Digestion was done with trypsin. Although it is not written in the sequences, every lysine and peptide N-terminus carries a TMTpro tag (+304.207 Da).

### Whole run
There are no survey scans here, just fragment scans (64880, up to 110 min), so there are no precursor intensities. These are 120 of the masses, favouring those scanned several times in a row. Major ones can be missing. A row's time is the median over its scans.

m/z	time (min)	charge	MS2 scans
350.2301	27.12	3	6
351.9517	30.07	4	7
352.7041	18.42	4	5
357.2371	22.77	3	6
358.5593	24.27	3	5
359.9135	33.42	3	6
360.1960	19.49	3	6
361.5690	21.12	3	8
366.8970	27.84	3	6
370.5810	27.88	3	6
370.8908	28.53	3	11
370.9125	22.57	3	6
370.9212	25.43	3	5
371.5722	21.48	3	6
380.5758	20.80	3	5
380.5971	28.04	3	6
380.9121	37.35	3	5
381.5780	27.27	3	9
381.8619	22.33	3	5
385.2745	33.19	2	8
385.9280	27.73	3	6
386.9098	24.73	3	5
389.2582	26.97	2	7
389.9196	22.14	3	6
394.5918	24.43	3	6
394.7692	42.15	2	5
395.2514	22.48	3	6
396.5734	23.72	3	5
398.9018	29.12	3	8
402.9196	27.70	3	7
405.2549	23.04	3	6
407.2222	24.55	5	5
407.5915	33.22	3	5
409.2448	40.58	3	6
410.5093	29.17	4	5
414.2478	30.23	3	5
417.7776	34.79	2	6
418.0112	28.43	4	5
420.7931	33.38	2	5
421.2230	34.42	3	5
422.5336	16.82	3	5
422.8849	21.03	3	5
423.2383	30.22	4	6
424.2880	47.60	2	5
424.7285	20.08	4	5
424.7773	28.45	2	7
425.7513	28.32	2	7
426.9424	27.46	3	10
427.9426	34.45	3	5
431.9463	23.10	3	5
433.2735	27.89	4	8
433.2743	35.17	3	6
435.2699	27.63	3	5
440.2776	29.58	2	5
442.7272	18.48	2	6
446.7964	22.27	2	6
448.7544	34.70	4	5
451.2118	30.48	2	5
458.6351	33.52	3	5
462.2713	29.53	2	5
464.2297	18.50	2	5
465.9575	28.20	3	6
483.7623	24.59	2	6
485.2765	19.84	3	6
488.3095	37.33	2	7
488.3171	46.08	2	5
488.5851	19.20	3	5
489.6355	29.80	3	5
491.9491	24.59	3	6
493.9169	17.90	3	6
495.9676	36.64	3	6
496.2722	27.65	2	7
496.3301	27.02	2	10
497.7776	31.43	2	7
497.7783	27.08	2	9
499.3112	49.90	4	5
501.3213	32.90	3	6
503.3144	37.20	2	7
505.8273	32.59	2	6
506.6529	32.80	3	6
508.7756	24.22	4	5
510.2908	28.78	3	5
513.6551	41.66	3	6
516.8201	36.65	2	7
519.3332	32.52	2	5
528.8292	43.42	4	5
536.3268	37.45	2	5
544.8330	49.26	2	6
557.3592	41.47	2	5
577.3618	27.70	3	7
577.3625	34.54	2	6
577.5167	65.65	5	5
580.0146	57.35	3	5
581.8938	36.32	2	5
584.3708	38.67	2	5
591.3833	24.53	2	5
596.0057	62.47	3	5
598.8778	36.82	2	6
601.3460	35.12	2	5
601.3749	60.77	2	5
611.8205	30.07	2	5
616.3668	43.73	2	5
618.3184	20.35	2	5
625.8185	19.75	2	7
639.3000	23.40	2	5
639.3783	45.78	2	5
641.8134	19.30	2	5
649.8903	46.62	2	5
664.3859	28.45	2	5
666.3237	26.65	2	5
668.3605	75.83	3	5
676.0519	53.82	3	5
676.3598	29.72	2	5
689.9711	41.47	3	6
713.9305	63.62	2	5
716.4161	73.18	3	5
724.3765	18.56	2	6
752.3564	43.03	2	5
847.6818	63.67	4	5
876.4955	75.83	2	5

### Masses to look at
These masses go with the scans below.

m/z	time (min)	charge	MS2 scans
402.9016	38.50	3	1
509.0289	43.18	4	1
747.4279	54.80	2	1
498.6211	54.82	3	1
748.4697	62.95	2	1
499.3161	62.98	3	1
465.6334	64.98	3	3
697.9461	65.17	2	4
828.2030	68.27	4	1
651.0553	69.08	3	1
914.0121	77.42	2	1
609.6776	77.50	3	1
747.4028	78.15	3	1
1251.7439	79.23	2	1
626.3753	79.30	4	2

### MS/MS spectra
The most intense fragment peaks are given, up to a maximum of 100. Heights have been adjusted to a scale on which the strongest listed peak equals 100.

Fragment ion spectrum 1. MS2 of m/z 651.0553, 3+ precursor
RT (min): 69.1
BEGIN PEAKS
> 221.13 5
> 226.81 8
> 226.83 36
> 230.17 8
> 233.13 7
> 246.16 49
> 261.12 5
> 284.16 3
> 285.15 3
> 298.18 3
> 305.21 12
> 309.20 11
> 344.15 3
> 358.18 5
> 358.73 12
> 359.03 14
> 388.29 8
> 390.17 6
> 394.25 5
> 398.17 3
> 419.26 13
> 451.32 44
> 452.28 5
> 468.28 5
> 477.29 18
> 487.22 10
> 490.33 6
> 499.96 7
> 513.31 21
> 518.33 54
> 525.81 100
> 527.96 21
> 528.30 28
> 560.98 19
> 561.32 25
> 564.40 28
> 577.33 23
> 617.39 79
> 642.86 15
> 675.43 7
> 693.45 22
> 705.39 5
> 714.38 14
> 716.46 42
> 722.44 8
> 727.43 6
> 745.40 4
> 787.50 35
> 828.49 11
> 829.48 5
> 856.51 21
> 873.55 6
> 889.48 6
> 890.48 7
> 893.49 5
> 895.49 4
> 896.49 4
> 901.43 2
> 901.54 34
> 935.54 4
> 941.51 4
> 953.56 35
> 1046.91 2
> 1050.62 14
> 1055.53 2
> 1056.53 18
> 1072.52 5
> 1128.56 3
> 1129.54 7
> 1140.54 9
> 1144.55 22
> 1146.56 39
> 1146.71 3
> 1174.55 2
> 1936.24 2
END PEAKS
Explained peaks: int PY-CO (233.13) | int PY (261.12) | int VAN (285.15) | intact tag (305.21) | int PPY (358.18) | int PYE (390.17) | b1 (419.26) | y1 (451.32) | y5-H2O(2+) (468.28) | y5(2+) (477.29) | int PPYE (487.22) | a2 (490.33) | b2 (518.33) | y6(2+) (525.81) | y2 (564.40) | b3 (617.39) | y3-H2O (675.43) | y3 (693.45) | b4 (716.46) | b5 (787.50) | y4 (856.51) | a6 (873.55) | b6 (901.54) | y5-H2O (935.54) | y5 (953.56) | y6 (1050.62)
Best match: NVVVANPPYELK (0.99)

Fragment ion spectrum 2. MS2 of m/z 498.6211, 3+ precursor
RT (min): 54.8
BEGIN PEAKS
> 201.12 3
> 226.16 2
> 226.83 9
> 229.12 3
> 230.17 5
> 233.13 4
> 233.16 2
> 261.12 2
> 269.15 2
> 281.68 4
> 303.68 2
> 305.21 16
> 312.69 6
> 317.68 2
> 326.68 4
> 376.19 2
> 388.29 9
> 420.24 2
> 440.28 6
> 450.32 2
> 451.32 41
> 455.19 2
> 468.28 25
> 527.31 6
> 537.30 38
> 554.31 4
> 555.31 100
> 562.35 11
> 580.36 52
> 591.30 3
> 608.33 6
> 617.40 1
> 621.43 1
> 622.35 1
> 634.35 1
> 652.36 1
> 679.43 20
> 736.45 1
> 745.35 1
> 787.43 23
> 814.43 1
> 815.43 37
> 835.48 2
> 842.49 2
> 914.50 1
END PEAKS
Explained peaks: int VE-CO (201.12) | y1(2+) (226.16) | int VE (229.12) | int PY-CO (233.13) | int PY (261.12) | y2-H2O(2+) (281.68) | intact tag (305.21) | a1 (440.28) | y1 (451.32) | b1 (468.28) | a2 (527.31) | b2-H2O (537.30) | b2 (555.31) | y2-H2O (562.35) | y2 (580.36) | b3-H2O (634.35) | b3 (652.36) | y3 (679.43) | a4 (787.43) | b4 (815.43) | y4 (842.49) | b5 (914.50)
Best match: YSPYVEK (0.99)

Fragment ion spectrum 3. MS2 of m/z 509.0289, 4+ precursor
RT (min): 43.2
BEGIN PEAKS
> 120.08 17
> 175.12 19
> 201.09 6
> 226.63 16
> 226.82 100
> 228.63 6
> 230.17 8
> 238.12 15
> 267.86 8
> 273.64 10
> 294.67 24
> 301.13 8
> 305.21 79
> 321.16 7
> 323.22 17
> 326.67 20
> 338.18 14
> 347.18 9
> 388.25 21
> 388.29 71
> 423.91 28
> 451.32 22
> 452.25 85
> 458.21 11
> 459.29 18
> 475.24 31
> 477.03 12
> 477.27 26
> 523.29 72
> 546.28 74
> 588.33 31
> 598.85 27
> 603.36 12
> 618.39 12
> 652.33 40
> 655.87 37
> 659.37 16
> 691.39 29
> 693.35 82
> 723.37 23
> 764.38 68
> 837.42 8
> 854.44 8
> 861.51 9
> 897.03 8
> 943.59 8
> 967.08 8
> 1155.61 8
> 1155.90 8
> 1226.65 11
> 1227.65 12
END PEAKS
Explained peaks: imm. F (120.08) | y1 (175.12) | int AE (201.09) | y3(2+) (238.12) | y4(2+) (273.64) | int HY (301.13) | intact tag (305.21) | y2-NH3 (321.16) | y2 (338.18) | y5(2+) (347.18) | b1 (452.25) | y3-NH3 (458.21) | b2-CH4SO (459.29) | y3 (475.24) | b2 (523.29) | y4 (546.28) | b3-CH4SO (588.33) | y7(2+) (598.85) | int ANK (618.39) | b3 (652.33) | y8(2+) (655.87) | b4-CH4SO (659.37) | y9(2+) (691.39) | y5 (693.35) | b4 (723.37) | y6 (764.38) | b5 (837.42)
Best match: M[Oxidation]AEANKAFAHYR (0.99)

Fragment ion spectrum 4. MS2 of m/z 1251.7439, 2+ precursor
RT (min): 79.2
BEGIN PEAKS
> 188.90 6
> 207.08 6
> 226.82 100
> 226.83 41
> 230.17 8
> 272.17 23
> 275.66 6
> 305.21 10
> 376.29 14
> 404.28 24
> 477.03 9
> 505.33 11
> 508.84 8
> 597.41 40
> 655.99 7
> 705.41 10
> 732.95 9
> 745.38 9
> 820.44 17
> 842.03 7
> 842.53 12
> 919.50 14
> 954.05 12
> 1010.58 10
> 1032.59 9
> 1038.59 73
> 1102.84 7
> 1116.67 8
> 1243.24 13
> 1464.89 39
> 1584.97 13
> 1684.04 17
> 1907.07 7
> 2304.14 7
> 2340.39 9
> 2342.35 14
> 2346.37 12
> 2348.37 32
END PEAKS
Explained peaks: y2 (272.17) | intact tag (305.21) | a1 (376.29) | b1 (404.28) | b2 (505.33) | y5 (597.41) | b4 (705.41) | b5 (820.44) | y13(2+) (842.03) | y13(2+) isotope (842.53) | b6 (919.50) | b7 (1032.59) | y10 (1038.59) | b8 (1464.89)
Best match: VTAEDVLKPGTADILVPR (0.99)

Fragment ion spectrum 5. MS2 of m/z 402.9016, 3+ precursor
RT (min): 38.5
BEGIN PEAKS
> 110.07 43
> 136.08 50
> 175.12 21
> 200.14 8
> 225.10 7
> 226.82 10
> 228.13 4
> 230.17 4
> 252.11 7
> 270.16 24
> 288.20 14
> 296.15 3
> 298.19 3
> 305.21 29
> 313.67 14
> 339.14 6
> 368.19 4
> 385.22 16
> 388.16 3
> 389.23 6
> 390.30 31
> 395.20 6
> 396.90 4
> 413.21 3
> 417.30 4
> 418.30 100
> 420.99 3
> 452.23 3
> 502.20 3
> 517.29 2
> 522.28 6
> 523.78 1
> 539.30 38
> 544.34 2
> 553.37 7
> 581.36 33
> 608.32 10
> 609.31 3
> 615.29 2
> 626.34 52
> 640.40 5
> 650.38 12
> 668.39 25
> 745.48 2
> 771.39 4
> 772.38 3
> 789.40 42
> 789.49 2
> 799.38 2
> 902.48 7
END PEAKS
Explained peaks: imm. H (110.07) | imm. Y (136.08) | y1 (175.12) | int NI-CO (200.14) | int SH (225.10) | int NI (228.13) | int HN (252.11) | y4(2+) (270.16) | y2 (288.20) | intact tag (305.21) | y5(2+) (313.67) | int SHN (339.14) | y3-NH3 (385.22) | int YSH (388.16) | a1 (390.30) | y6(2+) (395.20) | precursor-H2O(3+) (396.90) | b1 (418.30) | int SHNI (452.23) | int YSHN (502.20) | y4-NH3 (522.28) | y4 (539.30) | a2 (553.37) | b2 (581.36) | y5-H2O (608.32) | y5-NH3 (609.31) | y5 (626.34) | a3 (640.40) | b3-H2O (650.38) | b3 (668.39) | y6-H2O (771.39) | y6-NH3 (772.38) | y6 (789.40)
Best match: LYSHNIR (0.99)

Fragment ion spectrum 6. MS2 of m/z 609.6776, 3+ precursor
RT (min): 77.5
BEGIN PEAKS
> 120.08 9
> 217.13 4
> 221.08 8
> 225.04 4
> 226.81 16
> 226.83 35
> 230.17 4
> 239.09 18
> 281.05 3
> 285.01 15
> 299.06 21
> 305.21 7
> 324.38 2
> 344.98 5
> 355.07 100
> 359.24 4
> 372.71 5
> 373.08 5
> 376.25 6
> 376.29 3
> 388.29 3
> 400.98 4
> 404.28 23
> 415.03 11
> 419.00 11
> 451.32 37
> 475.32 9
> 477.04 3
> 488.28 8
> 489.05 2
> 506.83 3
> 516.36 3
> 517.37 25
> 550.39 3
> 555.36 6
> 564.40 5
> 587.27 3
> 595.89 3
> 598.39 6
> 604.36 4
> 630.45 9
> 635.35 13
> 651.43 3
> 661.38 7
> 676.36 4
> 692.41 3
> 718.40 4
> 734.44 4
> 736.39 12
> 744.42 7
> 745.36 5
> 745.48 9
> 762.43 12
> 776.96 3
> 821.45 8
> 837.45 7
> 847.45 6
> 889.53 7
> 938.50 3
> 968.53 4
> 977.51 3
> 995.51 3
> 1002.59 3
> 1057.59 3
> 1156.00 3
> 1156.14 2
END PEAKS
Explained peaks: imm. F (120.08) | intact tag (305.21) | y3 (359.24) | a1 (376.29) | b1 (404.28) | y4 (488.28) | b2 (517.37) | b3 (630.45) | y5 (635.35) | y6 (736.39) | b4 (745.48) | y7 (837.45) | b6 (889.53) | y8 (938.50) | y9-H2O (977.51) | y9 (995.51)
Best match: VILDSGTTTFEIAR (0.99)

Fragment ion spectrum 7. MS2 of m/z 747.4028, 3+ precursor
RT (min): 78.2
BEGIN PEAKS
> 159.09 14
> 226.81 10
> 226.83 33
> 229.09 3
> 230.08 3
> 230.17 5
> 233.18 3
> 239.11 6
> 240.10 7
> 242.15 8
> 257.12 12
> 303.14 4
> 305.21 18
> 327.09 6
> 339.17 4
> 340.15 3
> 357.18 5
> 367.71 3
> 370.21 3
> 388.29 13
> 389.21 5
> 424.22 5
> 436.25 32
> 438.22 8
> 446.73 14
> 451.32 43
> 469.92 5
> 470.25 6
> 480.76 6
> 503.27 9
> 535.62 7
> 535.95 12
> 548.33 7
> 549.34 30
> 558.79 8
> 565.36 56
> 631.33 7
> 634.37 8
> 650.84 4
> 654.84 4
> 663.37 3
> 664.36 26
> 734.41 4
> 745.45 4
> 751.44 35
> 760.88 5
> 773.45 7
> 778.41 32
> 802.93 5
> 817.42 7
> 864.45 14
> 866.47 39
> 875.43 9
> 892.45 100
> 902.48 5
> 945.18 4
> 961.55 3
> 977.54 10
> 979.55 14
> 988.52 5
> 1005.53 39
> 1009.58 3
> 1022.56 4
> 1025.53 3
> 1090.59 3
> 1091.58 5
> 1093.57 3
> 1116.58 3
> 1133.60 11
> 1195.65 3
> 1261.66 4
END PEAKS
Explained peaks: imm. W (159.09) | int NN (229.09) | int DN (230.08) | int IQ (242.15) | int QQ (257.12) | intact tag (305.21) | int QLD (357.18) | y3-NH3(2+) (367.71) | int IQQ (370.21) | b1 (436.25) | y1 (451.32) | y2-NH3 (548.33) | b2 (549.34) | y2 (565.36) | b3 (664.36) | y3-NH3 (734.41) | y3 (751.44) | b4 (778.41) | a5 (864.45) | y4 (866.47) | b5-NH3 (875.43) | b5 (892.45) | y5-H2O (961.55) | a6 (977.54) | y5 (979.55) | b6-NH3 (988.52) | b6 (1005.53) | y6-NH3 (1090.59) | b7 (1133.60)
Best match: MLDNNIQQLDWNK (0.99)

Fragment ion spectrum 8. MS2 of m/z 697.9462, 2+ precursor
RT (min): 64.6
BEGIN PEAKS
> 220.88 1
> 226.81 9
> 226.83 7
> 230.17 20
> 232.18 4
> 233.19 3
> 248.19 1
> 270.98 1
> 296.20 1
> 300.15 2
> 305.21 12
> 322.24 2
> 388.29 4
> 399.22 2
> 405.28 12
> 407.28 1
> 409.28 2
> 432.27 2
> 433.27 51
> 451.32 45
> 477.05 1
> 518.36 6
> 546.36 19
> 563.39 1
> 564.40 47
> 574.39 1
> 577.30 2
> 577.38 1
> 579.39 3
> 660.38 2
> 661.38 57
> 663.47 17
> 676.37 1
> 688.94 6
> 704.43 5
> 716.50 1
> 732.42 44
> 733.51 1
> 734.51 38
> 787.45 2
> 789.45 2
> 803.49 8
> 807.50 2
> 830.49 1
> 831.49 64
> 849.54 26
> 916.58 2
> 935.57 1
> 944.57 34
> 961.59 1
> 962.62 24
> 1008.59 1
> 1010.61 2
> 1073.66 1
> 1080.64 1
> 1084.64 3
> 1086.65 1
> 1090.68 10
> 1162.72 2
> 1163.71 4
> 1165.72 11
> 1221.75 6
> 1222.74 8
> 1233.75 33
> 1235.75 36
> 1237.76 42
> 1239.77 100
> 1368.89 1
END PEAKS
Explained peaks: int IDA (300.15) | intact tag (305.21) | int IDAV (399.22) | a1 (405.28) | b1 (433.27) | y1 (451.32) | a2 (518.36) | b2 (546.36) | y2 (564.40) | b3 (661.38) | y3 (663.47) | precursor-H2O(2+) (688.94) | a4 (704.43) | y4-H2O (716.50) | b4 (732.42) | y4 (734.51) | a5 (803.49) | b5 (831.49) | y5 (849.54) | a6 (916.58) | b6 (944.57) | y6 (962.62)
Best match: QIDAVLK (0.99)

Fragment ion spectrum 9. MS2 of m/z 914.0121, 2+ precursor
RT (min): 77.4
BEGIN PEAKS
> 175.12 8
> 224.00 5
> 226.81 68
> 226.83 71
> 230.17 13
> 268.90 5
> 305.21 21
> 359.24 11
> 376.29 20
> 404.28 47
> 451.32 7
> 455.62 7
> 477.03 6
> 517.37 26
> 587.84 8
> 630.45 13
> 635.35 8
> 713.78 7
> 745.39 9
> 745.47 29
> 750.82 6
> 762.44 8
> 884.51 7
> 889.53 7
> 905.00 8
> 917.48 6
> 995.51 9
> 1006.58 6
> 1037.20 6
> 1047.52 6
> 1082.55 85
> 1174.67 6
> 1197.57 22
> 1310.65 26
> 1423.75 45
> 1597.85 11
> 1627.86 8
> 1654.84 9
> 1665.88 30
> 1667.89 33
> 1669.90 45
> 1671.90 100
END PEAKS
Same neutral mass as scan 6, at another charge and at about the same time. The peaks in common include that scan's b1, b2, b3, b4, b6, y3, y5 and y9.
Explained peaks: y1 (175.12) | intact tag (305.21) | y3 (359.24) | a1 (376.29) | b1 (404.28) | b2 (517.37) | b3 (630.45) | y5 (635.35) | b4 (745.47) | b6 (889.53) | precursor-H2O(2+) (905.00) | y9 (995.51) | y10 (1082.55) | b9-H2O (1174.67) | y11 (1197.57) | y12 (1310.65) | y13 (1423.75)
Best match: VILDSGTTTFEIAR (0.99)

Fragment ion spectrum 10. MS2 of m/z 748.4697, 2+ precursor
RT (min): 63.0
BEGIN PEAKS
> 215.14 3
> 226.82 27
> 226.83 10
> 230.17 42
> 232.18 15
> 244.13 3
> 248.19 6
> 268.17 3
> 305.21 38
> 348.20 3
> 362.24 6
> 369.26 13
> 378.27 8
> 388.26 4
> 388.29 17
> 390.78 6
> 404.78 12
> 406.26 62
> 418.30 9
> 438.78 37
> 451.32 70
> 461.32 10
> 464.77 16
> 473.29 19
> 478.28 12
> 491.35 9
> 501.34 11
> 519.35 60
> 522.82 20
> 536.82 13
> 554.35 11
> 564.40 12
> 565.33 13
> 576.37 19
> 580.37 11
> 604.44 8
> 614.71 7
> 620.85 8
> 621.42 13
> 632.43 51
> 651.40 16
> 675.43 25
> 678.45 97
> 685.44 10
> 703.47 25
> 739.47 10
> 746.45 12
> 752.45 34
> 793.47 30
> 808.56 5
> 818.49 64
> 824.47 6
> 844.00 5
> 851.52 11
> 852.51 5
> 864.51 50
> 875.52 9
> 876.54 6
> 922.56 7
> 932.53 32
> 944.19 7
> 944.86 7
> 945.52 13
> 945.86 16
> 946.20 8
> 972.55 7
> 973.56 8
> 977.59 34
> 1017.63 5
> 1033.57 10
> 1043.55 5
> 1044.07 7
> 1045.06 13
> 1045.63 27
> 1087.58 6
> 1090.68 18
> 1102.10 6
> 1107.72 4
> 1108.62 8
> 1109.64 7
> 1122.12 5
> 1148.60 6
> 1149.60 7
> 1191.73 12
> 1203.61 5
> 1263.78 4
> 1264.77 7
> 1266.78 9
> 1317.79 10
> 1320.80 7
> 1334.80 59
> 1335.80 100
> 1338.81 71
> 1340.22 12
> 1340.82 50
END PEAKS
Explained peaks: intact tag (305.21) | a1 (378.27) | b1 (406.26) | y1 (451.32) | a2 (491.35) | b2-H2O (501.34) | b2 (519.35) | y2 (564.40) | a3 (604.44) | y3 (621.42) | b3 (632.43) | y4 (678.45) | b4 (703.47) | precursor-H2O(2+) (739.47) | y5 (793.47) | b5 (818.49) | y6 (864.51) | b6 (875.52) | b7 (932.53) | y7 (977.59) | a8 (1017.63) | b8 (1045.63) | y8 (1090.68)
Best match: TIIADGGIK (0.99)

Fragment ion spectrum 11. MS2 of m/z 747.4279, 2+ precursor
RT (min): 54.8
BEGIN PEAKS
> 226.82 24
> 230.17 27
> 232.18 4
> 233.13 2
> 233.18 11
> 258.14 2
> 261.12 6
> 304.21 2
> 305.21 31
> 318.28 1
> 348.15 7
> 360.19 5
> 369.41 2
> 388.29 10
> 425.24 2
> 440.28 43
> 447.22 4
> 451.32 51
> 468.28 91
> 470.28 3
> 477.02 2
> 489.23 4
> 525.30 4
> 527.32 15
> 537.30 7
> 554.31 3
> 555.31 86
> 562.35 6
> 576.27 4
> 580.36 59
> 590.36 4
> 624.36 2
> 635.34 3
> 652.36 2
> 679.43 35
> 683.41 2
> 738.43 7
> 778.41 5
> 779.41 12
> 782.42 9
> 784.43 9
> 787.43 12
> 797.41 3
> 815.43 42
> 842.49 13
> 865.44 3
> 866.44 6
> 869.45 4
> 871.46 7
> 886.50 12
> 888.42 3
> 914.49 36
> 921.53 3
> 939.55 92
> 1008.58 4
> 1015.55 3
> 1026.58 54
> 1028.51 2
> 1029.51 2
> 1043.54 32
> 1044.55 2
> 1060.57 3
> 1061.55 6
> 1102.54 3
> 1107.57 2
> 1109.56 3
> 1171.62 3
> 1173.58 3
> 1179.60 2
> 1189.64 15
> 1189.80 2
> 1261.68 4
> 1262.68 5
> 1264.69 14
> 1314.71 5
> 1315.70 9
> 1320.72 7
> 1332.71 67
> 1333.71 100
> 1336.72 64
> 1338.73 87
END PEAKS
The same neutral mass as scan 2, in a different charge state and at about the same time. Recurring here: scan 2's b2, b3, b4, b5, y1, y2, y3 and y4.
Explained peaks: int PY-CO (233.13) | int PY (261.12) | intact tag (305.21) | int SPY (348.15) | int PYV (360.19) | a1 (440.28) | int SPYV (447.22) | y1 (451.32) | b1 (468.28) | y5(2+) (470.28) | int PYVE (489.23) | a2 (527.32) | b2-H2O (537.30) | b2 (555.31) | y2-H2O (562.35) | y2 (580.36) | a3 (624.36) | b3 (652.36) | y3 (679.43) | precursor-H2O(2+) (738.43) | a4 (787.43) | b4-H2O (797.41) | b4 (815.43) | y4 (842.49) | a5 (886.50) | b5 (914.49) | y5-H2O (921.53) | y5 (939.55) | y6-H2O (1008.58) | a6 (1015.55) | y6 (1026.58) | b6 (1043.54)
Best match: YSPYVEK (0.99)

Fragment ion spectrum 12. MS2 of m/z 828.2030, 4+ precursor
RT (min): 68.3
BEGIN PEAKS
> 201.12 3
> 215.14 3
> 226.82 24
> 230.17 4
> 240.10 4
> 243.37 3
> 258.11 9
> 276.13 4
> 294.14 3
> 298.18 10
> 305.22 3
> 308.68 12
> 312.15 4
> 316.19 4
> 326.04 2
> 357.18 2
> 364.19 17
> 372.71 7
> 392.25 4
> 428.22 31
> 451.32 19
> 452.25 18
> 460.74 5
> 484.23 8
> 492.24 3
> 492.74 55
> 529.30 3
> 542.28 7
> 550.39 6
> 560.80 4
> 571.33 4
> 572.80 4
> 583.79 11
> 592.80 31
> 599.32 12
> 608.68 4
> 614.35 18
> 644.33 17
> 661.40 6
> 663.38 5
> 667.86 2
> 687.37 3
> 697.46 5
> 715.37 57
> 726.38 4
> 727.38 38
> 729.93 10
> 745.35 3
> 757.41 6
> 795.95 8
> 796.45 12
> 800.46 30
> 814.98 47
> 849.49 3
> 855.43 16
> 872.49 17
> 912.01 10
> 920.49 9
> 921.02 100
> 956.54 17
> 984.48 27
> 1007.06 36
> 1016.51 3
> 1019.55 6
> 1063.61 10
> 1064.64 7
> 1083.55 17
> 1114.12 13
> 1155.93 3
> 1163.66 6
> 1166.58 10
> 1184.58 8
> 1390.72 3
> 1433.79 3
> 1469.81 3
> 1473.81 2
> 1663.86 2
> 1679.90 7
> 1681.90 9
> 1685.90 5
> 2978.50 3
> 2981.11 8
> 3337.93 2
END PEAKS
Explained peaks: int VT (201.12) | int TI (215.14) | int QE-H2O (240.10) | int QE (258.11) | int FQ (276.13) | int TIT-H2O (298.18) | intact tag (305.22) | int TIT (316.19) | int QEV (357.18) | y1 (451.32) | b1 (452.25) | y2 (550.39) | a2 (571.33) | b2 (599.32) | y14(3+) (614.35) | y9(2+) (661.40) | b3-CH4SO (663.38) | y3 (697.46) | b3 (727.38) | y10(2+) (729.93) | y12(2+) (814.98) | b4 (855.43) | y13(2+) (872.49) | y14-H2O(2+) (912.01) | y14(2+) (921.02) | y15(2+) (956.54) | b5 (984.48) | y16(2+) (1007.06) | b6-CH4SO (1019.55) | y17(2+) (1063.61) | y7 (1064.64) | b6 (1083.55) | y18(2+) (1114.12) | y19(2+) (1163.66) | b7-H2O (1166.58) | b7 (1184.58)
Best match: M[Oxidation]FQQEVTITAPN[Deamidated]GLHTRPAAQFVK (0.99)

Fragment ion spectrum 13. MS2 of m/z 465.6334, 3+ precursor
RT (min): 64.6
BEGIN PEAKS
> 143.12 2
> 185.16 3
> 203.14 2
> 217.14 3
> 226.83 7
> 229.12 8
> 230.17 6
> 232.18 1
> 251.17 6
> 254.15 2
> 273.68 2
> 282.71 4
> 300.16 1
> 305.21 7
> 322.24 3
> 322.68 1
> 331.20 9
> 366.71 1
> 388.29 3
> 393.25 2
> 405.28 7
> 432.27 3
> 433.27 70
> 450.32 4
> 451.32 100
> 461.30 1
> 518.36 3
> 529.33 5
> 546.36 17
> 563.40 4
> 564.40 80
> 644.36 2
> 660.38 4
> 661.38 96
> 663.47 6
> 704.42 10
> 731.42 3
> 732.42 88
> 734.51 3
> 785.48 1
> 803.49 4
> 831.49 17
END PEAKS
The same neutral mass as scan 8, in a different charge state and at about the same time. Shared peaks include that scan's b2, b3, b4, b5, y1, y2, y3 and y4.
Explained peaks: int ID (229.12) | y2(2+) (282.71) | int IDA (300.16) | intact tag (305.21) | a1 (405.28) | b1 (433.27) | y1 (451.32) | a2 (518.36) | b2-NH3 (529.33) | b2 (546.36) | y2 (564.40) | b3-NH3 (644.36) | b3 (661.38) | y3 (663.47) | a4 (704.42) | b4 (732.42) | y4 (734.51) | a5 (803.49) | b5 (831.49)
Best match: QIDAVLK (0.99)

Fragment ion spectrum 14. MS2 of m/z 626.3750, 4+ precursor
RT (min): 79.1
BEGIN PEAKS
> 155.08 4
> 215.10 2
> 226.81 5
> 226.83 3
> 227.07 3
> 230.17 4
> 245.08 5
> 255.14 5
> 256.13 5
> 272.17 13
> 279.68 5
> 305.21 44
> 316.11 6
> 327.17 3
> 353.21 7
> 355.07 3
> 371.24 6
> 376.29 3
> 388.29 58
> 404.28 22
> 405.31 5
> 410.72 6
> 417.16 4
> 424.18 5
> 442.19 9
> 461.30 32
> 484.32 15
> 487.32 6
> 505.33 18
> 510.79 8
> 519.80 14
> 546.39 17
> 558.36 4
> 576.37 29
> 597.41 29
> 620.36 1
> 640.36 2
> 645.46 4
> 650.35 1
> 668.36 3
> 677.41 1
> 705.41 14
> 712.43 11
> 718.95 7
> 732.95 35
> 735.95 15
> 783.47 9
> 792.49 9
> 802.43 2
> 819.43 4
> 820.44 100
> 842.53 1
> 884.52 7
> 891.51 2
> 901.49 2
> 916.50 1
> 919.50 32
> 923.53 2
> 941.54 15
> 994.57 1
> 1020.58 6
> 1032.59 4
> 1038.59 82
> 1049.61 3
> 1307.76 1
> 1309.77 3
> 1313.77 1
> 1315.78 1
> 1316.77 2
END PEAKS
Same neutral mass as scan 4, at another charge and at about the same time. Recurring here: that scan's b2, b4, b5, b6, b7, y2, y5 and y10.
Explained peaks: int PG (155.08) | int DV (215.10) | int ED-H2O (227.07) | int ED (245.08) | y2-NH3 (255.14) | int PGT (256.13) | y2 (272.17) | intact tag (305.21) | int AED (316.11) | int PGTA (327.17) | y3 (371.24) | a1 (376.29) | b1 (404.28) | int TAED (417.16) | int PGTAD (442.19) | y4 (484.32) | b2-H2O (487.32) | b2 (505.33) | y10-H2O(2+) (510.79) | y10(2+) (519.80) | int LK (546.39) | b3-H2O (558.36) | b3 (576.37) | y5 (597.41) | int VLK (645.46) | a4 (677.41) | b4 (705.41) | y6 (712.43) | b8(2+) (732.95) | y11(2+) (735.95) | y7 (783.47) | y12(2+) (792.49) | b5-H2O (802.43) | b5 (820.44) | y8 (884.52) | a6 (891.51) | b6-H2O (901.49) | b6 (919.50) | y9-H2O (923.53) | y9 (941.54) | y10-H2O (1020.58) | b7 (1032.59) | y10 (1038.59)
Best match: VTAEDVLKPGTADILVPR (0.99)

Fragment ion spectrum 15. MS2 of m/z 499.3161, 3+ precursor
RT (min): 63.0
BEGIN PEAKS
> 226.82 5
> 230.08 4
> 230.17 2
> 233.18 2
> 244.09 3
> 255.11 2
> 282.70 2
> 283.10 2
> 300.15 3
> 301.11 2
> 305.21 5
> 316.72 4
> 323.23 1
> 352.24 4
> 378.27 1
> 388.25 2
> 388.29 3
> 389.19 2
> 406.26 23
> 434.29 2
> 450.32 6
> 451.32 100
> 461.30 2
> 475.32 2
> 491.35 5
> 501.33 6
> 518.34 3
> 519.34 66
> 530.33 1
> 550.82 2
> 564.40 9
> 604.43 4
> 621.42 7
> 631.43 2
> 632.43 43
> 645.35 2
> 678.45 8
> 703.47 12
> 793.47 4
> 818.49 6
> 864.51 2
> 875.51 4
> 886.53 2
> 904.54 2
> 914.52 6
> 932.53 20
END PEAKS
Same neutral mass as scan 10, in a different charge state and at about the same time. Shared peaks include that scan's b6, b7, y1, y2, y3, y4, y5 and y6.
Explained peaks: int DGG (230.08) | int ADG (244.09) | y2(2+) (282.70) | int IAD (300.15) | int ADGG (301.11) | intact tag (305.21) | a1 (378.27) | b1 (406.26) | y1-NH3 (434.29) | y1 (451.32) | a2 (491.35) | b2-H2O (501.33) | b2 (519.34) | y2 (564.40) | a3 (604.43) | y3 (621.42) | b3 (632.43) | y4 (678.45) | b4 (703.47) | y5 (793.47) | b5 (818.49) | y6 (864.51) | b6 (875.51) | a7 (904.54) | b7-H2O (914.52) | b7 (932.53)
Best match: TIIADGGIK (0.99)

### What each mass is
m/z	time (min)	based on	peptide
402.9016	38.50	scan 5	LYSHNIR
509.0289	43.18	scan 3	M[Oxidation]AEANKAFAHYR
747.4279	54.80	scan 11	YSPYVEK
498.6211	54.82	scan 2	YSPYVEK
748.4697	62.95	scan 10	TIIADGGIK
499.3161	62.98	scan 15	TIIADGGIK
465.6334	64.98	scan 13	QIDAVLK
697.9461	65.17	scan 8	QIDAVLK
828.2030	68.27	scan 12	M[Oxidation]FQQEVTITAPN[Deamidated]GLHTRPAAQFVK
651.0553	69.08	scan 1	NVVVANPPYELK
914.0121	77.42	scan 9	VILDSGTTTFEIAR
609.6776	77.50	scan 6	VILDSGTTTFEIAR
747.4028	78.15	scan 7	MLDNNIQQLDWNK
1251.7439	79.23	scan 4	VTAEDVLKPGTADILVPR
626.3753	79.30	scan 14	VTAEDVLKPGTADILVPR